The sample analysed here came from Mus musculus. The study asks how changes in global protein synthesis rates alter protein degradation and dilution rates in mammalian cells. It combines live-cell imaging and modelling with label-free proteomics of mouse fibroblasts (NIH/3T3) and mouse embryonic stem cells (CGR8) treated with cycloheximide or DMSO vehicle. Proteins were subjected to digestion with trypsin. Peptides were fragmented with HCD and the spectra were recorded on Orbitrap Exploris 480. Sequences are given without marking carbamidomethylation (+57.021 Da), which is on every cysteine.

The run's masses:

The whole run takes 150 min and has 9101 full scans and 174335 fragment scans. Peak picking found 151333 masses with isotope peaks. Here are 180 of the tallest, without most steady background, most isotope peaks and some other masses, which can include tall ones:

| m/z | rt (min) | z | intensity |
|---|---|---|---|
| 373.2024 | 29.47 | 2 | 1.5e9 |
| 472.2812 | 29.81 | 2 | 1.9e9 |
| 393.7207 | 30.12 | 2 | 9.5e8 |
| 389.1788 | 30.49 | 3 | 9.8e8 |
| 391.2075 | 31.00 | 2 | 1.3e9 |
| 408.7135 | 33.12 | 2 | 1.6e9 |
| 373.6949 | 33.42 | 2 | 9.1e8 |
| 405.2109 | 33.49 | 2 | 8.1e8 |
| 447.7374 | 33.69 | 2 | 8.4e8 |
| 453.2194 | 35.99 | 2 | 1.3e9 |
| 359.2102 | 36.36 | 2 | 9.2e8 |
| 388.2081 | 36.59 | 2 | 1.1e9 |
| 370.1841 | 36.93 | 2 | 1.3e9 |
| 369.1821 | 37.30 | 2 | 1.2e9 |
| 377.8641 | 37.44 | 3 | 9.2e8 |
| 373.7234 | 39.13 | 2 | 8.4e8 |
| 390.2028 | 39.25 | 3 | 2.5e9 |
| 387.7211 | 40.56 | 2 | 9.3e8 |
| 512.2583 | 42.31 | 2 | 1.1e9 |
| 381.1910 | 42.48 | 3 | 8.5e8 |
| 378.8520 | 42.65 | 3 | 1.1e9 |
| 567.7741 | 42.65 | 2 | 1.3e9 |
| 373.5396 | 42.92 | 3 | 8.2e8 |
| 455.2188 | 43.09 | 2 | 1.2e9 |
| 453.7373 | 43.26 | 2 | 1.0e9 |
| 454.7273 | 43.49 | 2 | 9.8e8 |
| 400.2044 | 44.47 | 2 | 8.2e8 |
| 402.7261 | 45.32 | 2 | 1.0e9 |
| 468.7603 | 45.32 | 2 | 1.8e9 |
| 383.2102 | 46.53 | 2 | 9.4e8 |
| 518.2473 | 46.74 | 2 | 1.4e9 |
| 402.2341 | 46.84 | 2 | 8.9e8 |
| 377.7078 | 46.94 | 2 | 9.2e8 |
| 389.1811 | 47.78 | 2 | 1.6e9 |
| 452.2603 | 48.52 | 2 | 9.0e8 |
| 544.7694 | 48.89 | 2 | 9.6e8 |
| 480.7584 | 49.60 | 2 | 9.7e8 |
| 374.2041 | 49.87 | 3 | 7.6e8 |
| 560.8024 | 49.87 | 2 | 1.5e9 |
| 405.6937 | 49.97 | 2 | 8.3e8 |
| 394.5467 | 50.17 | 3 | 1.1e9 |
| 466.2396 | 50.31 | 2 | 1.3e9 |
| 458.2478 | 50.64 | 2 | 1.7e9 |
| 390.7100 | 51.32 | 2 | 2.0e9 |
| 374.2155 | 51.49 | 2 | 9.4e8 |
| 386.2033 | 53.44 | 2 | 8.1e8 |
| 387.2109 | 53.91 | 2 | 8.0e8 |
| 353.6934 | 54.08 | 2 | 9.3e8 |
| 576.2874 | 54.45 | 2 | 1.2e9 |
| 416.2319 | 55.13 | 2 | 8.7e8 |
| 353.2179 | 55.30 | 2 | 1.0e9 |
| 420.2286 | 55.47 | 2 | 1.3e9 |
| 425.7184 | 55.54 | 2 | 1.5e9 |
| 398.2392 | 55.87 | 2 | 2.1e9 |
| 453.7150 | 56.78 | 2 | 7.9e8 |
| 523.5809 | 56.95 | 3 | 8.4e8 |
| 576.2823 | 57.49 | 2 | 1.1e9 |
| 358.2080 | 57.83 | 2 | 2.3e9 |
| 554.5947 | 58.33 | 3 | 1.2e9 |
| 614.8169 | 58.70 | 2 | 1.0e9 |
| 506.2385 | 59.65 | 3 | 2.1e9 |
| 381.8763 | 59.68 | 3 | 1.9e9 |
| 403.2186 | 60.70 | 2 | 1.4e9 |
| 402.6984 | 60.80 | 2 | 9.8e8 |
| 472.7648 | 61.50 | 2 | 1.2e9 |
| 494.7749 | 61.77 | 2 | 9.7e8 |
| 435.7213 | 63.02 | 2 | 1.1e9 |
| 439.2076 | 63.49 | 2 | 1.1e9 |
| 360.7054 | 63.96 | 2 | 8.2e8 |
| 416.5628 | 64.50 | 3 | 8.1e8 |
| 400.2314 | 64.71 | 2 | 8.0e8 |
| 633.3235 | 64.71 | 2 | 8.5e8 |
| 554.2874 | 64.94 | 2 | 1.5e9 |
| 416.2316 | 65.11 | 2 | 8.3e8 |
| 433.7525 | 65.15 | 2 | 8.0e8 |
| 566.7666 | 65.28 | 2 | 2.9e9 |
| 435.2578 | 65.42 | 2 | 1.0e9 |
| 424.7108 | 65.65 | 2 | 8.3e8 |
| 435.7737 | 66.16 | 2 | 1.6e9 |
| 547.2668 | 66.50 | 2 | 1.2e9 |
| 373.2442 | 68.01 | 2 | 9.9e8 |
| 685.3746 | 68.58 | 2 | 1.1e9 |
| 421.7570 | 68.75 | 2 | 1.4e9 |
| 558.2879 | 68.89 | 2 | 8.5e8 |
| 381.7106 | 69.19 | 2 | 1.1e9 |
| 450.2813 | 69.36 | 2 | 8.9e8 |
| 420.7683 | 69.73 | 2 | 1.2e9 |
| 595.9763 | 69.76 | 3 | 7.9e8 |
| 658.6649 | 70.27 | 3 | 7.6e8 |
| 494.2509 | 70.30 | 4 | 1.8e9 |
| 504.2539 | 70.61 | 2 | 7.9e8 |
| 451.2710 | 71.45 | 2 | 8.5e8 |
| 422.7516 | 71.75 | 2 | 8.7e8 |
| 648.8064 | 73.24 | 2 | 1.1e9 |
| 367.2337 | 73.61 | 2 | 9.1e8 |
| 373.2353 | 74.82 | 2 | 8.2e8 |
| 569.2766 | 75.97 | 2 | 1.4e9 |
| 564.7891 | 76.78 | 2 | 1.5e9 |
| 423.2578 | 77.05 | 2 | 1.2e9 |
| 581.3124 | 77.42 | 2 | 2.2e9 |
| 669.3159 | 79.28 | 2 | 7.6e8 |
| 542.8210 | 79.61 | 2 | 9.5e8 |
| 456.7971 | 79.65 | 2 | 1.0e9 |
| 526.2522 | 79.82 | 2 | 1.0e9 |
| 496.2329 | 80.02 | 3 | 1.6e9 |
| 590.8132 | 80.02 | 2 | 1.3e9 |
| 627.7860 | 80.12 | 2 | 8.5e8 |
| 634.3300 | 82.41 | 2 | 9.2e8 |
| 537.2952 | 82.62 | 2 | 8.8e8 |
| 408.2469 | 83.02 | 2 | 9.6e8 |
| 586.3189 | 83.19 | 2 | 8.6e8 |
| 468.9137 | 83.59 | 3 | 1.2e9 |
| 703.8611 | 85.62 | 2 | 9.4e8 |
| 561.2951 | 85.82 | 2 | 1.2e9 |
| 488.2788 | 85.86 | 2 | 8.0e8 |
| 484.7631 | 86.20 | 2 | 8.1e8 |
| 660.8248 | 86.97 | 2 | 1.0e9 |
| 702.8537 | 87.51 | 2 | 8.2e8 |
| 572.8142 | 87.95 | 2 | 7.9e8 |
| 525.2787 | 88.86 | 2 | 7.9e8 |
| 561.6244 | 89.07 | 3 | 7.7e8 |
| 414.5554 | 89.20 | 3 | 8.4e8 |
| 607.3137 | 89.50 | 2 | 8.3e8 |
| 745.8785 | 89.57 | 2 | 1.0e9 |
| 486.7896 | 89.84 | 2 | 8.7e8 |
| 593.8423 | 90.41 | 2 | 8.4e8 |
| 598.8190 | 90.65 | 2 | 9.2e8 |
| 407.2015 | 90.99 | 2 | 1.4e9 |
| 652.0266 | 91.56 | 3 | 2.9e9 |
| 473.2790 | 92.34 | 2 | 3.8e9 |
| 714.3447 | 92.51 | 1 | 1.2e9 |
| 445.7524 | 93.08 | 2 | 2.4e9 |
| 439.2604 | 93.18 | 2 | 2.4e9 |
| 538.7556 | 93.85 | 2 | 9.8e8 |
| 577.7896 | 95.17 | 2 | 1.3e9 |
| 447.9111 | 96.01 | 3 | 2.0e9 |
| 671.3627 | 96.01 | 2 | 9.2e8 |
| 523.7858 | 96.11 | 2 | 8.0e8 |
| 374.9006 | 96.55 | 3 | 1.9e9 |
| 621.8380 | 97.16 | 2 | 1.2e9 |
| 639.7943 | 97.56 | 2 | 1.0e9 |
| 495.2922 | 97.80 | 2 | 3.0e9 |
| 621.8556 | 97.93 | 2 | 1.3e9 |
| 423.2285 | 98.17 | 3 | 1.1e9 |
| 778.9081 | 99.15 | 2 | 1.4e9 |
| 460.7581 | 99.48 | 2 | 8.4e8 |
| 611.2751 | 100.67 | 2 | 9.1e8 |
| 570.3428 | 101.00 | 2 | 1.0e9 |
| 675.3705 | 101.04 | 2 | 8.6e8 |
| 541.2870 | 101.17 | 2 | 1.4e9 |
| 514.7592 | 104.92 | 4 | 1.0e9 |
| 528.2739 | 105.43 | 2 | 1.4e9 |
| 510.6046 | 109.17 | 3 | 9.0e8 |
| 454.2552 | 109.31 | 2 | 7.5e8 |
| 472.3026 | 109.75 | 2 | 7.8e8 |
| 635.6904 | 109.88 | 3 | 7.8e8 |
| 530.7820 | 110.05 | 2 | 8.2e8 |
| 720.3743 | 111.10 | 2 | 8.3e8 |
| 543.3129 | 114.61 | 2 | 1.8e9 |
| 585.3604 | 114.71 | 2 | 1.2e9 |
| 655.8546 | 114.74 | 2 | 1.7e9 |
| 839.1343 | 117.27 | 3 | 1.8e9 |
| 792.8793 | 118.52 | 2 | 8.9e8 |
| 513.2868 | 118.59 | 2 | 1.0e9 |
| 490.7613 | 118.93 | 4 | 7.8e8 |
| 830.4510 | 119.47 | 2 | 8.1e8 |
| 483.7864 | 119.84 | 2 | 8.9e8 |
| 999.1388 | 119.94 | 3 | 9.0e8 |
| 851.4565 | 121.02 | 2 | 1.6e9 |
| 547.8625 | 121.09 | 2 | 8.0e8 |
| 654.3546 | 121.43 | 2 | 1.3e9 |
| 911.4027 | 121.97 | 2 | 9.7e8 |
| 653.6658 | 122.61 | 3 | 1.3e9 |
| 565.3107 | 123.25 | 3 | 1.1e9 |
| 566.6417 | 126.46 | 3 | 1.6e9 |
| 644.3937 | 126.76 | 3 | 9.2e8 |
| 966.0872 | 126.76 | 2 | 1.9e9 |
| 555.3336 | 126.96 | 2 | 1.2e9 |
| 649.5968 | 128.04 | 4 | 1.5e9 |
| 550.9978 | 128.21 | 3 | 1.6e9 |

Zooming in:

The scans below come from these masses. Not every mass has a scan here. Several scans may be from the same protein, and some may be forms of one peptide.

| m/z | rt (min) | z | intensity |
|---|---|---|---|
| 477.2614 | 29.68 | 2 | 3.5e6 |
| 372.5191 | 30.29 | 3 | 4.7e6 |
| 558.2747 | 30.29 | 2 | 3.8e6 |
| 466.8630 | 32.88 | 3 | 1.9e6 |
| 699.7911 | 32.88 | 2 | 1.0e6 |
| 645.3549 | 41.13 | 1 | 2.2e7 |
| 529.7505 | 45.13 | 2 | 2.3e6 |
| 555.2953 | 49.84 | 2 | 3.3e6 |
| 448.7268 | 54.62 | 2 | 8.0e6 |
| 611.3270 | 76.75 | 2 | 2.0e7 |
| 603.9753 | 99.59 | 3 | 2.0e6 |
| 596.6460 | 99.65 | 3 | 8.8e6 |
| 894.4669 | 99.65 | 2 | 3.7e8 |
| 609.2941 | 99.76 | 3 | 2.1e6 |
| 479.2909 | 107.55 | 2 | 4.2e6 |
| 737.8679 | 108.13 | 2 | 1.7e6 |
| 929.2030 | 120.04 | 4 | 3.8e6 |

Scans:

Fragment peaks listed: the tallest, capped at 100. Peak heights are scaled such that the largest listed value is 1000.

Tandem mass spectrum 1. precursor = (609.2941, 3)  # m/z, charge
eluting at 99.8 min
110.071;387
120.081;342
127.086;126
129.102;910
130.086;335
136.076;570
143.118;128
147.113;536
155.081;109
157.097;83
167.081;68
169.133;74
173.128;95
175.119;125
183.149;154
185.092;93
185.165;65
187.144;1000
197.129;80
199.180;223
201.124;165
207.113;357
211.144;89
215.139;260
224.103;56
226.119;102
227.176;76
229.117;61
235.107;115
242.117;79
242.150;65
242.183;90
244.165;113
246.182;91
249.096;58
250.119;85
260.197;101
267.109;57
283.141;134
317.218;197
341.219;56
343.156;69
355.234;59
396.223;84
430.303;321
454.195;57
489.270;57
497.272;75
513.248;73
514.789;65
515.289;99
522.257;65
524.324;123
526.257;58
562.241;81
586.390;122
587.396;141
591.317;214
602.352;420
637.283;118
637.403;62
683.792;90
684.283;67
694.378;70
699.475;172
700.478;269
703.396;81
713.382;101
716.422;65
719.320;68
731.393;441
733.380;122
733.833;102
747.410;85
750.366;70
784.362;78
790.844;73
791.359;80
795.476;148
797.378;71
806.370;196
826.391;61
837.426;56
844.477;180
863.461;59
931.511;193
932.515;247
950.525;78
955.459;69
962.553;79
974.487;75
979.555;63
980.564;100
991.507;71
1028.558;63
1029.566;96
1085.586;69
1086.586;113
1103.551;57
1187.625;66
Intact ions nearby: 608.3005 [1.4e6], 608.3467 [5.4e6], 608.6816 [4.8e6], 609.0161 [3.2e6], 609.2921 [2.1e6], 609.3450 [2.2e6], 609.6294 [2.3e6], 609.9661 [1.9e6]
Fragment assignments:
147.113,y1
246.182,y2
489.270,y4
602.352,y5
703.396,y6
806.370,y14(2+)
215.139,b2
129.102,y1-H2O
130.086,y1-NH3
797.378,y14-H2O(2+)
197.129,b2-H2O
187.144,a2
Top candidate: TITLEVEPSDTIENVK and a calcium ion in place of two protons (+37.947 Da), position not fixed by the fragments [40%]

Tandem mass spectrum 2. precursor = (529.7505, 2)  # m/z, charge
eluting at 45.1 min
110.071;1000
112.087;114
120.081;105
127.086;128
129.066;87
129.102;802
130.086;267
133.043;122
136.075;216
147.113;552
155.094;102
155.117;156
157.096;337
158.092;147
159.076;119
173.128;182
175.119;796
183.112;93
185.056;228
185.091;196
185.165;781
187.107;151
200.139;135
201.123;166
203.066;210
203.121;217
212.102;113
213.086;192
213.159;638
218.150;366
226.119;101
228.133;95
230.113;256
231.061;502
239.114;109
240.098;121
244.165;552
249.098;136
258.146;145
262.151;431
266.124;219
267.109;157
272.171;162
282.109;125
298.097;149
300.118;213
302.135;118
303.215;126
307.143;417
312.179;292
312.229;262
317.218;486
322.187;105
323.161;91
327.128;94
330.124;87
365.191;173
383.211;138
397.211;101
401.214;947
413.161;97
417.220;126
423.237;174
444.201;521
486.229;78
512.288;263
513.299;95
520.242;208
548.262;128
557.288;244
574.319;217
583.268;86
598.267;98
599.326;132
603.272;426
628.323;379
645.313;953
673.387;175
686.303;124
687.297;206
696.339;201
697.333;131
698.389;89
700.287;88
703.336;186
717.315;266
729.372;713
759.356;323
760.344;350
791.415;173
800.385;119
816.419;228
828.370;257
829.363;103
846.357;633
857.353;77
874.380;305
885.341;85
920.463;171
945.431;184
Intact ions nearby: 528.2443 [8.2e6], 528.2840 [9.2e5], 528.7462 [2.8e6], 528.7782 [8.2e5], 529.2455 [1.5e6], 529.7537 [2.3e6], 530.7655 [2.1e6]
Fragment assignments:
147.113,y1
307.143,y2
444.201,y3
557.288,y4
628.323,y5
729.372,y6
365.191,y6(2+)
231.061,b2
129.102,y1-H2O
130.086,y1-NH3
203.066,a2
302.135,a3
322.187,int(ALH)
423.237,int(TALH)
110.071,imm H
133.043,imm C(cam)
Top candidate: DDVTALHCK [99%]
Likely also present: SPDNPMNQR (2+), giving y1 175.119, b2 185.091, b3 300.118, y3 417.220, y4 548.262, y5 645.313, y6 759.356, y7 874.380

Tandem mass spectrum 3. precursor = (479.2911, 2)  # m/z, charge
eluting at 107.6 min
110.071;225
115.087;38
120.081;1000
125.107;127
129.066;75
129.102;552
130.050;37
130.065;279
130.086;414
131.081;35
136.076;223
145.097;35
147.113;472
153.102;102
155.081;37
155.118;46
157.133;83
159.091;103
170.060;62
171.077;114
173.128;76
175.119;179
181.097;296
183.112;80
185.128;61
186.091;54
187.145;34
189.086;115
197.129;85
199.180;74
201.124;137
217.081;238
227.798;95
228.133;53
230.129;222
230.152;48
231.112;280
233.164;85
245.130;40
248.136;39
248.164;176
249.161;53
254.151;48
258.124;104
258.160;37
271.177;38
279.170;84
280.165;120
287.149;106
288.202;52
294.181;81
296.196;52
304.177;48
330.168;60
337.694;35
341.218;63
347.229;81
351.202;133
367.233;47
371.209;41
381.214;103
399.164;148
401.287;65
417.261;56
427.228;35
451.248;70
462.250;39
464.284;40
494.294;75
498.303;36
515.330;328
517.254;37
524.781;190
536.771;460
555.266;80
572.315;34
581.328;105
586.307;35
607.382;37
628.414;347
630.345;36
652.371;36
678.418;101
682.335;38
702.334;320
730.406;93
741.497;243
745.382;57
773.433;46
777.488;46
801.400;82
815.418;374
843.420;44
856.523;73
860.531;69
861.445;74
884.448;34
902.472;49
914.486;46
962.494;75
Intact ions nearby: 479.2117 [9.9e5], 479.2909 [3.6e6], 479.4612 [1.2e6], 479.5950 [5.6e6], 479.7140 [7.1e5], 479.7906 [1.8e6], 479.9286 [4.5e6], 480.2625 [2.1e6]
Fragment assignments:
175.119,y1
288.202,y2
401.287,y3
515.330,y4
628.414,y5
741.497,y6
856.523,y7
217.081,b2
330.168,b3
271.177,y2-NH3
498.303,y4-NH3
652.371,b6-H2O
189.086,a2
Top candidate: TDLLNIIR [90%]

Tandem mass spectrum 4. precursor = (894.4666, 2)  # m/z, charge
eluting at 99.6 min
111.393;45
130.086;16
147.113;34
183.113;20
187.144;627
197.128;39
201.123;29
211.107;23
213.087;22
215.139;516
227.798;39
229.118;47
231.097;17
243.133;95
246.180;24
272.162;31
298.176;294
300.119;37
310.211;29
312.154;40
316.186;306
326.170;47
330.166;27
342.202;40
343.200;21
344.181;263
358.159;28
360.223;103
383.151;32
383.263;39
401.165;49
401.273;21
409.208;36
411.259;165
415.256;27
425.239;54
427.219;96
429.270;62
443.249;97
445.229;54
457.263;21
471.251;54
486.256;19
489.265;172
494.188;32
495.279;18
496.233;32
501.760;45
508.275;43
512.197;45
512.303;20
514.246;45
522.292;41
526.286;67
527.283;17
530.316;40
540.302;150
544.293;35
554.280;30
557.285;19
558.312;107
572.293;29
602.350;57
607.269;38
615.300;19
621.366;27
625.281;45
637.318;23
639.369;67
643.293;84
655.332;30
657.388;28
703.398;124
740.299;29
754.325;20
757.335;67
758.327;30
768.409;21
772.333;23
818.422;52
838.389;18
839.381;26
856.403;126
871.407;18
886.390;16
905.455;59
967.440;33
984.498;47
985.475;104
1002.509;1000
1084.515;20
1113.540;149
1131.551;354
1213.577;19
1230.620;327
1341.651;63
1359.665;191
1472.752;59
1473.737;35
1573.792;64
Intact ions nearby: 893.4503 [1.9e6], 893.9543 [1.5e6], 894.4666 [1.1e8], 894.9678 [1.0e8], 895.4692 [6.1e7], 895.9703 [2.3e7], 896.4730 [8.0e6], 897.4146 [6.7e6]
Fragment assignments:
147.113,y1
246.180,y2
360.223,y3
489.265,y4
602.350,y5
703.398,y6
818.422,y7
905.455,y8
1002.509,y9
501.760,y9(2+)
1131.551,y10
1230.620,y11
1359.665,y12
1472.752,y13
1573.792,y14
215.139,b2
316.186,b3
429.270,b4
558.312,b5
130.086,y1-NH3
343.200,y3-NH3
471.251,y4-H2O
984.498,y9-H2O
985.475,y9-NH3
1113.540,y10-H2O
1341.651,y12-H2O
197.128,b2-H2O
298.176,b3-H2O
411.259,b4-H2O
540.302,b5-H2O
639.369,b6-H2O
768.409,b7-H2O
187.144,a2
401.273,a4
530.316,a5
201.123,int(EV-CO)
211.107,int(EV-H2O)
229.118,int(EV)
243.133,int(LE)
300.119,int(PSD)
312.154,int(DTI-H2O)
326.170,int(VEP)
330.166,int(DTI)
342.202,int(LEV)
344.181,int(TLE)
358.159,int(EVE)
401.165,int(PSDT)
443.249,int(TLEV)
457.263,int(ITLE)
514.246,int(PSDTI)
643.293,int(PSDTIE)
Top candidate: TITLEVEPSDTIENVK [99%]

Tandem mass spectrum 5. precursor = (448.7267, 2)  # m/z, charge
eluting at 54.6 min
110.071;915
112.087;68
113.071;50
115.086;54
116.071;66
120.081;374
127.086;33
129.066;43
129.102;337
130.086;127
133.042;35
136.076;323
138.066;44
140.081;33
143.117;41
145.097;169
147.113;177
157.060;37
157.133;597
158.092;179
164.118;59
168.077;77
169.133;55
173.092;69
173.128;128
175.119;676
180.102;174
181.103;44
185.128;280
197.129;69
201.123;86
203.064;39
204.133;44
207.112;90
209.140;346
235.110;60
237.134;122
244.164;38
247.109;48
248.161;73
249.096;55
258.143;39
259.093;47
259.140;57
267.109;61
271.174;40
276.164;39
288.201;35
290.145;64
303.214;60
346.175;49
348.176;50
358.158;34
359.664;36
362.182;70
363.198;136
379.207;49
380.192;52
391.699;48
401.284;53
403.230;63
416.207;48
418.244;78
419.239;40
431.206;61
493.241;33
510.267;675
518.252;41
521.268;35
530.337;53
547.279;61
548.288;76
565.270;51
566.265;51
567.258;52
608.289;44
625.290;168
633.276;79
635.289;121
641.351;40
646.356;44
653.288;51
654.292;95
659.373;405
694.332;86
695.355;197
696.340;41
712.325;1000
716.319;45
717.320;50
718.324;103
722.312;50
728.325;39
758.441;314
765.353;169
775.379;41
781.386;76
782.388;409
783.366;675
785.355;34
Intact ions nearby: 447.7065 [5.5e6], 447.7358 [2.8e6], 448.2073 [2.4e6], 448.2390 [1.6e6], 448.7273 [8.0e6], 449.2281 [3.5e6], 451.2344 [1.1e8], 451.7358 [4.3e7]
Fragment assignments:
175.119,y1
276.164,y2
363.198,y3
510.267,y4
625.290,y5
712.325,y6
783.366,y7
185.128,b2
158.092,y1-NH3
259.140,y2-NH3
346.175,y3-NH3
493.241,y4-NH3
765.353,y7-H2O
157.133,a2
244.164,a3
112.087,imm R-NH3
120.081,imm F
Top candidate: LASDFSTR [99%]

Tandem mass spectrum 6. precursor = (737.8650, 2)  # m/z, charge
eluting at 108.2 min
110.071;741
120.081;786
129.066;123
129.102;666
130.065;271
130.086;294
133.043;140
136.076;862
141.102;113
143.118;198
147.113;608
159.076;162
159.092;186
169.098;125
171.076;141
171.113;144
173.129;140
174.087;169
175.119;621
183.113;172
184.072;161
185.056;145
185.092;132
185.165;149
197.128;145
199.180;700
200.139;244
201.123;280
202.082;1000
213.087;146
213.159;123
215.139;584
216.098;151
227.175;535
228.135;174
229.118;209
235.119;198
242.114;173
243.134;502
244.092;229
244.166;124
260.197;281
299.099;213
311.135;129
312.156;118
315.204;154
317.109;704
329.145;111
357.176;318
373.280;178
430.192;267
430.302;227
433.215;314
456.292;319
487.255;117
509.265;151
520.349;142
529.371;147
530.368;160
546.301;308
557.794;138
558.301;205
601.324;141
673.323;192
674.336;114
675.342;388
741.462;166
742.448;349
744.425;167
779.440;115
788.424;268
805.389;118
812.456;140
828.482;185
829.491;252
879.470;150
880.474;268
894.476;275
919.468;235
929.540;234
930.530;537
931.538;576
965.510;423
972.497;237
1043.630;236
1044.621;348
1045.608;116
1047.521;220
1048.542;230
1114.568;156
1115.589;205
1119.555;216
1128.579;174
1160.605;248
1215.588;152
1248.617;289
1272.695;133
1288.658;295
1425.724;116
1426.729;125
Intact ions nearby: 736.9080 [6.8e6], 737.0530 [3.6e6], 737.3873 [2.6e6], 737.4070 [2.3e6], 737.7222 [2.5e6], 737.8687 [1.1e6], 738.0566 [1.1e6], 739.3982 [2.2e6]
Fragment assignments:
147.113,y1
260.197,y2
373.280,y3
520.349,y4
779.440,y6
894.476,y7
965.510,y8
1128.579,y9
159.076,b2
129.102,y1-H2O
130.086,y1-NH3
242.114,b3-H2O
329.145,b4-H2O
120.081,imm F
136.076,imm Y
Top candidate: GTTSYADQMFLLK [99%]
Likely also present: IENISNLHQLQMLELGSNR (3+), giving y1 175.119, b2 243.134, b3 357.176, y4 433.215, y5 546.301, y6 675.342, y7 788.424, y8 919.468, y9 1047.521, y10 1160.605, y11 1288.658, y12 1425.724

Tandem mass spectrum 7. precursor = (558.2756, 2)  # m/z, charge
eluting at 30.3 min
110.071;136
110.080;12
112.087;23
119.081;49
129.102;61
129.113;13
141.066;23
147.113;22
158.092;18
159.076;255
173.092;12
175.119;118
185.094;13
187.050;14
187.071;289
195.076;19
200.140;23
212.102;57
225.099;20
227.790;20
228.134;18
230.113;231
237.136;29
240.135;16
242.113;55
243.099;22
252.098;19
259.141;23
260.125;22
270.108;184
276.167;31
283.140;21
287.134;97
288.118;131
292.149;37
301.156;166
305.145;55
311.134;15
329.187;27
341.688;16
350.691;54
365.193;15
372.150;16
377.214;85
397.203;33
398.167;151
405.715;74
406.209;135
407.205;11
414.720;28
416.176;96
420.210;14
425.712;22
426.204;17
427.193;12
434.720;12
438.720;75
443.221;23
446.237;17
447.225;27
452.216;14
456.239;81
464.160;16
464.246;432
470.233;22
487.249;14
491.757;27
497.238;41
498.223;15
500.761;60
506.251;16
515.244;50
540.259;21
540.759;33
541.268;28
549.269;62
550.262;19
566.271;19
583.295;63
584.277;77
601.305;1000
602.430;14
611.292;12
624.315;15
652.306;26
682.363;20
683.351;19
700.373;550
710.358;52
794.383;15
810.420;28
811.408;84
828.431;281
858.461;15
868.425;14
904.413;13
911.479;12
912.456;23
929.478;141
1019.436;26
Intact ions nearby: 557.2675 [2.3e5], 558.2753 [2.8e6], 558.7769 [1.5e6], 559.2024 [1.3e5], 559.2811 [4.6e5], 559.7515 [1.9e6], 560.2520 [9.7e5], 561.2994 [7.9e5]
Fragment assignments:
175.119,y1
276.167,y2
377.214,y3
464.246,y4
601.305,y5
301.156,y5(2+)
700.373,y6
350.691,y6(2+)
828.431,y7
414.720,y7(2+)
929.478,y8
500.761,y9(2+)
187.071,b2
288.118,b3
416.176,b4
515.244,b5
652.306,b6
158.092,y1-NH3
259.141,y2-NH3
446.237,y4-H2O
583.295,y5-H2O
584.277,y5-NH3
292.149,y5-H2O(2+)
682.363,y6-H2O
683.351,y6-NH3
341.688,y6-H2O(2+)
810.420,y7-H2O
811.408,y7-NH3
405.715,y7-H2O(2+)
406.209,y7-NH3(2+)
912.456,y8-NH3
456.239,y8-H2O(2+)
491.757,y9-H2O(2+)
270.108,b3-H2O
398.167,b4-H2O
497.238,b5-H2O
498.223,b5-NH3
159.076,a2
260.125,a3
487.249,a5
549.269,p-H2O(2+)
173.092,int(AT)
200.140,int(QV-CO)
212.102,int(TQ-H2O)
225.099,int(HS)
228.134,int(QV)
230.113,int(TQ)
237.136,int(VH)
365.193,int(QVH)
427.193,int(HSTT)
110.071,imm H
112.087,imm R-NH3
129.113,imm R
Top candidate: DATQVHSTTR [99%]

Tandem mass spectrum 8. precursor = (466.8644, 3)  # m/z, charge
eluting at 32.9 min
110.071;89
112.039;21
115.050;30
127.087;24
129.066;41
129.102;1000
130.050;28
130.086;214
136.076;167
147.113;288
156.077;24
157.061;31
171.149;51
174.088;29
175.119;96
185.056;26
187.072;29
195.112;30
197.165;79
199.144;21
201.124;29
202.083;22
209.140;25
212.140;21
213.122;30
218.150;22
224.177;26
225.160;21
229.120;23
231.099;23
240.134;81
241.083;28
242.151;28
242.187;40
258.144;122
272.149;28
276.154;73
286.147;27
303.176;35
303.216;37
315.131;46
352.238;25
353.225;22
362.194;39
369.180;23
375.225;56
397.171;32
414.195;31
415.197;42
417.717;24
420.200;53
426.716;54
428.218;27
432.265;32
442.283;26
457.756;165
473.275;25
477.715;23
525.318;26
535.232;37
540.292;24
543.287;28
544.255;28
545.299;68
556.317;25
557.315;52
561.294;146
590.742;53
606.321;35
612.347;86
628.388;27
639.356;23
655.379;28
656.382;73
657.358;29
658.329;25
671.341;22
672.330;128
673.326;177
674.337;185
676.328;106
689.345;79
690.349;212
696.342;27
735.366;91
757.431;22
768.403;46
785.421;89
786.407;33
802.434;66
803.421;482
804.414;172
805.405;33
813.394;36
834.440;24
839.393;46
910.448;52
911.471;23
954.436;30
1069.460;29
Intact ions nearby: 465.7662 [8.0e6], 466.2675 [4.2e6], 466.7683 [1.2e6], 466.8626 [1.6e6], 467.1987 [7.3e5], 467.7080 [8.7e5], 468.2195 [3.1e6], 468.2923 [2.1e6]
Fragment assignments:
147.113,y1
303.216,y2
432.265,y3
561.294,y4
676.328,y5
839.393,y6
420.200,y6(2+)
477.715,y7(2+)
1069.460,y8
535.232,y8(2+)
202.083,b2
129.102,y1-H2O
130.086,y1-NH3
543.287,y4-H2O
272.149,y4-H2O(2+)
590.742,y9-NH3(2+)
185.056,b2-NH3
174.088,a2
136.076,imm Y
Top candidate: NSQDDYDEERK [99%]

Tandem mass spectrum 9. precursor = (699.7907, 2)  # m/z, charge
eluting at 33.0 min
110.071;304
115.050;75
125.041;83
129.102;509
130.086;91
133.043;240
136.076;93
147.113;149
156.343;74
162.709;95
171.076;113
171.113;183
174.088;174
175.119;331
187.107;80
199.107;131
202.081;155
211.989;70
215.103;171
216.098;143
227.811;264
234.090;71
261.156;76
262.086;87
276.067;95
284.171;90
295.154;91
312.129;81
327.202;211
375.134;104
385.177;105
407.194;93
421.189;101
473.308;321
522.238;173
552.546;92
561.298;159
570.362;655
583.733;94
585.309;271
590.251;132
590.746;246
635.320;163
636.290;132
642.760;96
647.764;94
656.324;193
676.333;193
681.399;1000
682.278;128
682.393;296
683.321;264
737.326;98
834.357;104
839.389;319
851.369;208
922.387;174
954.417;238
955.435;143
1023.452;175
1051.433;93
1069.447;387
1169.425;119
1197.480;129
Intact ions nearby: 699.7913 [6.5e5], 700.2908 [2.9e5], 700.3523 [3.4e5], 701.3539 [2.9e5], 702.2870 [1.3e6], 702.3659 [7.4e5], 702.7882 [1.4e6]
The same neutral mass as scan 8, in a different charge state and at about the same time. Recurring here: that scan's b2, y1, y4, y5, y6 and y8.
Fragment assignments:
147.113,y1
561.298,y4
676.333,y5
839.389,y6
954.417,y7
1069.447,y8
1197.480,y9
642.760,y10(2+)
202.081,b2
129.102,y1-H2O
130.086,y1-NH3
1051.433,y8-H2O
590.251,y9-H2O(2+)
590.746,y9-NH3(2+)
312.129,b3-H2O
174.088,a2
136.076,imm Y
Top candidate: NSQDDYDEERK [99%]
Likely also present: VDCTANTNTCNK (2+), giving b2 215.103, y2 261.156, b3 375.134, y3 421.189, y6 737.326, y7 851.369, y9 1023.452

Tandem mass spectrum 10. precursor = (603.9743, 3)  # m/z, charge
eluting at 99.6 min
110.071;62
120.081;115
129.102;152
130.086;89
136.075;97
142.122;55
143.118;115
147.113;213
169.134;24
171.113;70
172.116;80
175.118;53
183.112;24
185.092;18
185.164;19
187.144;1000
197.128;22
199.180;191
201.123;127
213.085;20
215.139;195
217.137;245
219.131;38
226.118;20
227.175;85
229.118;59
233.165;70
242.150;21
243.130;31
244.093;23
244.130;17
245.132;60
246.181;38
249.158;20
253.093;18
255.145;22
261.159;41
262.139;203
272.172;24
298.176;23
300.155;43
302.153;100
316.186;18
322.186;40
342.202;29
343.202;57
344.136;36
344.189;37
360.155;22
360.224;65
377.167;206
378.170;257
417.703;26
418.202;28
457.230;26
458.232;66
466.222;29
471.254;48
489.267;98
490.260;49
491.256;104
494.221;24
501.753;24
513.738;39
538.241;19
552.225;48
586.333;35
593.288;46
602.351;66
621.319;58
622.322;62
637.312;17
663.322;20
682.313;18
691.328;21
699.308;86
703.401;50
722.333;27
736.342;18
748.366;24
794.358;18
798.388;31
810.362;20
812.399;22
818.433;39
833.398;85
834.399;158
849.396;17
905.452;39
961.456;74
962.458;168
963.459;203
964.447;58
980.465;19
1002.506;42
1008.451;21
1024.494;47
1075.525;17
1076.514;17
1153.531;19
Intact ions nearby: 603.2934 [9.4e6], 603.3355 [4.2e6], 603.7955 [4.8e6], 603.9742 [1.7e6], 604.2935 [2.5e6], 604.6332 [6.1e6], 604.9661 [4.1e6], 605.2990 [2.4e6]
Relative to scan 4, this peptide measures about 21.98 Da heavier. Shared peaks include that scan's y2, y3, y4, y5, y6, y7, y9 and y9(2+). Moved by the same mass: that scan's y10 to 1153.531.
Fragment assignments:
147.113,y1
246.181,y2
360.224,y3
489.267,y4
245.132,y4(2+)
602.351,y5
703.401,y6
818.433,y7
1002.506,y9
501.753,y9(2+)
1153.531,y10
691.328,y12(2+)
798.388,y14(2+)
215.139,b2
316.186,b3
905.452,b8
129.102,y1-H2O
130.086,y1-NH3
343.202,y3-NH3
471.254,y4-H2O
682.313,y12-H2O(2+)
197.128,b2-H2O
298.176,b3-H2O
187.144,a2
342.202,int(LEV)
Top candidate: TITLEVEPSDTIENVK and a sodium ion in place of a proton (+21.982 Da), position not fixed by the fragments [90%]

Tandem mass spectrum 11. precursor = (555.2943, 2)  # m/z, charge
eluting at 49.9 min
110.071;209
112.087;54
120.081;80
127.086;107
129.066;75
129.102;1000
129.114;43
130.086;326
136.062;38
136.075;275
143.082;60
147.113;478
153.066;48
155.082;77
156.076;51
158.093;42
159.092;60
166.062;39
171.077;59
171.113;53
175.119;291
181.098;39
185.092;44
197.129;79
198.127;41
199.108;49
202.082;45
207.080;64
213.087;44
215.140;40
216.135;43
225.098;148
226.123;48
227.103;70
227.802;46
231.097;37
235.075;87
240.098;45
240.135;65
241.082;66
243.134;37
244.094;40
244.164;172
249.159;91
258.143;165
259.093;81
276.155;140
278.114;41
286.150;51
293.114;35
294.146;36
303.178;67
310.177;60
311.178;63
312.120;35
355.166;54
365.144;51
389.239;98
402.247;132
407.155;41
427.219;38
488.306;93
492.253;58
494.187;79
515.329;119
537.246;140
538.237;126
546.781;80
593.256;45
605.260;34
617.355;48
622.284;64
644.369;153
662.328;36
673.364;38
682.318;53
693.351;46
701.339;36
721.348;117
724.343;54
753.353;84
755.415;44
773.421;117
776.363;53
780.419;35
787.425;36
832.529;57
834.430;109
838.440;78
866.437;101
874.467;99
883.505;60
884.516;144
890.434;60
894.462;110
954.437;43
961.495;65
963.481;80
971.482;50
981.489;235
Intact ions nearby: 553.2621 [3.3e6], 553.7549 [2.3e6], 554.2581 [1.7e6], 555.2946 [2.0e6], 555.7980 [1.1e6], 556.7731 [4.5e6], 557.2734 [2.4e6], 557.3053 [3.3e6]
Fragment assignments:
147.113,y1
276.155,y2
389.239,y3
488.306,y4
617.355,y5
780.419,y6
894.462,y7
981.489,y8
216.135,b2
622.284,b5
721.348,b6
834.430,b7
963.481,b8
129.102,y1-H2O
130.086,y1-NH3
258.143,y2-H2O
198.127,b2-H2O
199.108,b2-NH3
605.260,b5-NH3
546.781,p-NH3(2+)
365.144,int(SNY)
407.155,int(NYE)
494.187,int(SNYE)
136.075,imm Y
Top candidate: KSNYEVLEK [99%]

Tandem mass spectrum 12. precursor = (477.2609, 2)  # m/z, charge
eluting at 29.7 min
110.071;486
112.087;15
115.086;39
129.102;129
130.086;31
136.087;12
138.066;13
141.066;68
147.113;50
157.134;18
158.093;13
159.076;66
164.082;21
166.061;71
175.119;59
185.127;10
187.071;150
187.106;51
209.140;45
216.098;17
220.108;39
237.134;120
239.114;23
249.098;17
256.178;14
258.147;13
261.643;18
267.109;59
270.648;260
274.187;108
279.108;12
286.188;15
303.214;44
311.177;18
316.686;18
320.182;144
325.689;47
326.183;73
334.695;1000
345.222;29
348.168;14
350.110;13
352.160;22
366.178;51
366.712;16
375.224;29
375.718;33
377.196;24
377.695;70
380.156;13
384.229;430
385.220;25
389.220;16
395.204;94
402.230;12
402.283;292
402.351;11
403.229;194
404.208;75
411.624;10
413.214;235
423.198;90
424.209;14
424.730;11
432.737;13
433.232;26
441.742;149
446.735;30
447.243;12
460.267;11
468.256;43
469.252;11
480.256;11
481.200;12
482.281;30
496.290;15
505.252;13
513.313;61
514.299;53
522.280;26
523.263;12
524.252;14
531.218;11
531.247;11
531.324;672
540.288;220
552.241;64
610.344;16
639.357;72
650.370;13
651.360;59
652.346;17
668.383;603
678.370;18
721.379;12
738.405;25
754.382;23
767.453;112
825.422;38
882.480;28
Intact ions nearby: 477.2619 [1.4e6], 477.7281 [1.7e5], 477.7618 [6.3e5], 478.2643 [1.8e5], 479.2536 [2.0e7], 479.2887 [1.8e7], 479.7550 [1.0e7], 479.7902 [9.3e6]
Fragment assignments:
175.119,y1
303.214,y2
402.283,y3
531.324,y4
825.422,y6
413.214,y6(2+)
423.198,b3
552.241,b4
158.093,y1-NH3
286.188,y2-NH3
513.313,y4-H2O
514.299,y4-NH3
404.208,y6-H2O(2+)
395.204,a3
524.252,a4
468.256,p-H2O(2+)
112.087,imm R-NH3
Top candidate: KM(+15.99)FEVKR [90%]

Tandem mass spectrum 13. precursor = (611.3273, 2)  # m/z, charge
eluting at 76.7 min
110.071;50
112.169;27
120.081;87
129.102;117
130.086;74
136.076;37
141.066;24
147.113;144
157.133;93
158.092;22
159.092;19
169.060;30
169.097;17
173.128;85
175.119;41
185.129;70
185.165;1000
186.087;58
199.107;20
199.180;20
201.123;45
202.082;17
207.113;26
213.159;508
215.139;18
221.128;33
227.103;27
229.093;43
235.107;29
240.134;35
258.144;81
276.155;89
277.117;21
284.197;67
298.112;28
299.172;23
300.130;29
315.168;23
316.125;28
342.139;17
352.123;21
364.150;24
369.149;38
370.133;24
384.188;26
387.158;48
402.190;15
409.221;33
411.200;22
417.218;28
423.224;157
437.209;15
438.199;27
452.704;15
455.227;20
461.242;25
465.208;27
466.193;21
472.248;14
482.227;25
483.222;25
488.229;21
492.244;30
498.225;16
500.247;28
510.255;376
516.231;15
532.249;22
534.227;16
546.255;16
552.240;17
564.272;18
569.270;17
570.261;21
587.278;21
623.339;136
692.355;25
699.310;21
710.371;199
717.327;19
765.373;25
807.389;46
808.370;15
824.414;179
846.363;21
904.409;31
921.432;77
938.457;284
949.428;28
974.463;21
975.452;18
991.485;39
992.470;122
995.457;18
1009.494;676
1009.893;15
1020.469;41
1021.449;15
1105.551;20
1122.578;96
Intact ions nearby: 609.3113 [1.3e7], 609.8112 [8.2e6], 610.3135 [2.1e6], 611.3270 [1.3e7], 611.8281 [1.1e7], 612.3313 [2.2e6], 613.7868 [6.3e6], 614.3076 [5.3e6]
Fragment assignments:
147.113,y1
276.155,y2
423.224,y3
510.255,y4
623.339,y5
710.371,y6
824.414,y7
938.457,y8
1009.494,y9
1122.578,y10
213.159,b2
284.197,b3
129.102,y1-H2O
130.086,y1-NH3
258.144,y2-H2O
492.244,y4-H2O
692.355,y6-H2O
807.389,y7-NH3
921.432,y8-NH3
991.485,y9-H2O
992.470,y9-NH3
1105.551,y10-NH3
185.165,a2
157.133,int(LA-CO)
158.092,int(AN-CO)
173.128,int(SL-CO)
185.129,int(LA)
186.087,int(AN)
201.123,int(SL)
202.082,int(NS)
207.113,int(SF-CO)
229.093,int(NN)
235.107,int(SF)
277.117,int(FE)
298.112,int(NNS-H2O)
299.172,int(LAN)
300.130,int(ANN)
315.168,int(NSL)
316.125,int(NNS)
364.150,int(SFE)
120.081,imm F
Top candidate: VLANNSLSFEK [99%]

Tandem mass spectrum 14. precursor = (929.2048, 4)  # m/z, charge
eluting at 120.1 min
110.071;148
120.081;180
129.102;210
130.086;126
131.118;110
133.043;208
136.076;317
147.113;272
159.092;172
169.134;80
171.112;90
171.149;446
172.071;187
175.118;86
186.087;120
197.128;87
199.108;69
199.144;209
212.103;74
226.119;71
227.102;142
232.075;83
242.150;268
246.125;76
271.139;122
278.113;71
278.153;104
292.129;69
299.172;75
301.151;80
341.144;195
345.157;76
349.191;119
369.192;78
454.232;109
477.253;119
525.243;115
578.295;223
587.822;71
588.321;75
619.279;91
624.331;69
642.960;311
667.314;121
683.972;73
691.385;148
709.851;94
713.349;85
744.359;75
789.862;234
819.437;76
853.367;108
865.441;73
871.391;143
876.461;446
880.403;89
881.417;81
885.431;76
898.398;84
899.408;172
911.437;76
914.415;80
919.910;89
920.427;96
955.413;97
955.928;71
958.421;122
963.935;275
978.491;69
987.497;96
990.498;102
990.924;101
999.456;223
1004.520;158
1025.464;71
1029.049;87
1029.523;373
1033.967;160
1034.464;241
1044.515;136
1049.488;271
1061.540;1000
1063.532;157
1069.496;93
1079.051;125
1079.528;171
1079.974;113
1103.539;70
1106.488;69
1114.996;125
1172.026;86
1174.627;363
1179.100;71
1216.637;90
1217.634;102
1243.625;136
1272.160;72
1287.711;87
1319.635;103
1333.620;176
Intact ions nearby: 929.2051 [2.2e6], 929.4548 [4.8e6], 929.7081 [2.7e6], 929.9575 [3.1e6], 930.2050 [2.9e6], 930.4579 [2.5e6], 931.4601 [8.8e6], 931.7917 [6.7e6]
Fragment assignments:
147.113,y1
278.153,y2
349.191,y3
477.253,y4
578.295,y5
691.385,y6
819.437,y7
876.461,y8
1004.520,y9
1061.540,y10
1174.627,y11
587.822,y11(2+)
1287.711,y12
1049.488,y19(2+)
199.144,b2
129.102,y1-H2O
130.086,y1-NH3
987.497,y9-NH3
1044.515,y10-NH3
171.149,a2
299.172,int(GLQ)
301.151,int(TQA)
341.144,int(PEN)
345.157,int(CAL)
454.232,int(PENL)
624.331,int(PENLGL)
110.071,imm H
133.043,imm C(cam)
136.076,imm Y
588.321,y11(2+) isotope
Top candidate: VVPENLGLQEGTHELCYNAACALIGQGQLTQAMK [90%]

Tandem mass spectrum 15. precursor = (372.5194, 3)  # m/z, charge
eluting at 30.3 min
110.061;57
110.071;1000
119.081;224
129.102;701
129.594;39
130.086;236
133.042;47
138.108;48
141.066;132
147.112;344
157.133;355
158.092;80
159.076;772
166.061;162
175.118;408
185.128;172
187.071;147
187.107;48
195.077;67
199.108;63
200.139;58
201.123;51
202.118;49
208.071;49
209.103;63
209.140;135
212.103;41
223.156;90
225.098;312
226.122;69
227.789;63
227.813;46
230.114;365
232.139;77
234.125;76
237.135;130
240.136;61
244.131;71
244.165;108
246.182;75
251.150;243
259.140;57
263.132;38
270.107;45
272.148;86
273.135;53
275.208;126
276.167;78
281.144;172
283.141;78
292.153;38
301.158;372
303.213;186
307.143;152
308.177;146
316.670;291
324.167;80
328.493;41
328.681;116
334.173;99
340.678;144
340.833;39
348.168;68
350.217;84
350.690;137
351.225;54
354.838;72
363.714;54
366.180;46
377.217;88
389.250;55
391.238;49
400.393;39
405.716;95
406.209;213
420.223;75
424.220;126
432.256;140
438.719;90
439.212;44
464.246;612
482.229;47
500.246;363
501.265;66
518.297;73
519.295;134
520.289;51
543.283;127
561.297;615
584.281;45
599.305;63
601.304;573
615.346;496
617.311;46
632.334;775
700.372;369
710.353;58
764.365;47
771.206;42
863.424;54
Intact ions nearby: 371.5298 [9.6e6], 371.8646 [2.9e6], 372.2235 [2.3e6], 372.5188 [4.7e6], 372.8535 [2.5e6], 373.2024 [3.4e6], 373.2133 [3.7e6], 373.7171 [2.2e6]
The same neutral mass as scan 7, at another charge and at about the same time. Recurring here: that scan's y1, y2, y3, y4, y5, y5(2+), y6 and y6(2+).
Fragment assignments:
175.118,y1
276.167,y2
377.217,y3
464.246,y4
601.304,y5
301.158,y5(2+)
700.372,y6
350.690,y6(2+)
187.071,b2
158.092,y1-NH3
259.140,y2-NH3
584.281,y5-NH3
292.153,y5-H2O(2+)
405.716,y7-H2O(2+)
406.209,y7-NH3(2+)
270.107,b3-H2O
159.076,a2
324.167,int(VHS)
110.071,imm H
Top candidate: DATQVHSTTR [99%]

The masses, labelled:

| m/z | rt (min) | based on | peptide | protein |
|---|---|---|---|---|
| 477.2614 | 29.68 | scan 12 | KM(+15.99)FEVKR | Ccdc134 |
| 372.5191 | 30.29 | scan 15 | DATQVHSTTR | Irf2bp2 |
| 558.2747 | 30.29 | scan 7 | DATQVHSTTR | Irf2bp2 |
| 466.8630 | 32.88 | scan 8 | NSQDDYDEERK | Srp72 |
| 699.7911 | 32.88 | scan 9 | NSQDDYDEERK | Srp72 |
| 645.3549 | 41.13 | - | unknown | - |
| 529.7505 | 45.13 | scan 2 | DDVTALHCK | Srp72 |
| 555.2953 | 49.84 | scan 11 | KSNYEVLEK | Ptk2 |
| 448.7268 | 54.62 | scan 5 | LASDFSTR | Irf2bp2 |
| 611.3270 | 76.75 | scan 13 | VLANNSLSFEK | Srp72 |
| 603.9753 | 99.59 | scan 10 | TITLEVEPSDTIENVK with a sodium ion in place of a proton (+21.982 Da) (unlocalised) | Rps27a (or a close relative) |
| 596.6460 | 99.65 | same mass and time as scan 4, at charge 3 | TITLEVEPSDTIENVK | Rps27a (or a close relative) |
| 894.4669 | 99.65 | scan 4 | TITLEVEPSDTIENVK | Rps27a (or a close relative) |
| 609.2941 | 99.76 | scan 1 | TITLEVEPSDTIENVK, carrying a calcium ion in place of two protons (+37.947 Da) at an undetermined site (only a guess) | Rps27a (or a close relative), if the peptide is right |
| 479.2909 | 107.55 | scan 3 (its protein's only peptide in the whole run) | TDLLNIIR | Terf2 (rests on one peptide) |
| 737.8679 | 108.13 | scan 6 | GTTSYADQMFLLK | Trpc4ap |
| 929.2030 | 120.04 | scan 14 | VVPENLGLQEGTHELCYNAACALIGQGQLTQAMK | Srp72 |

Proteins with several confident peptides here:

- Scans 2, 8, 9, 13 and 14: 4 peptides of Signal recognition particle subunit SRP72 (Srp72, F8VQC1). These scans cover residues 43-51, 74-84, 138-148 and 164-197 of its 671 residues.
- Scans 5, 7 and 15: 2 peptides of Interferon regulatory factor 2-binding protein 2 (Irf2bp2, E9Q1P8). These scans cover residues 124-131 and 426-435 of its 570 residues.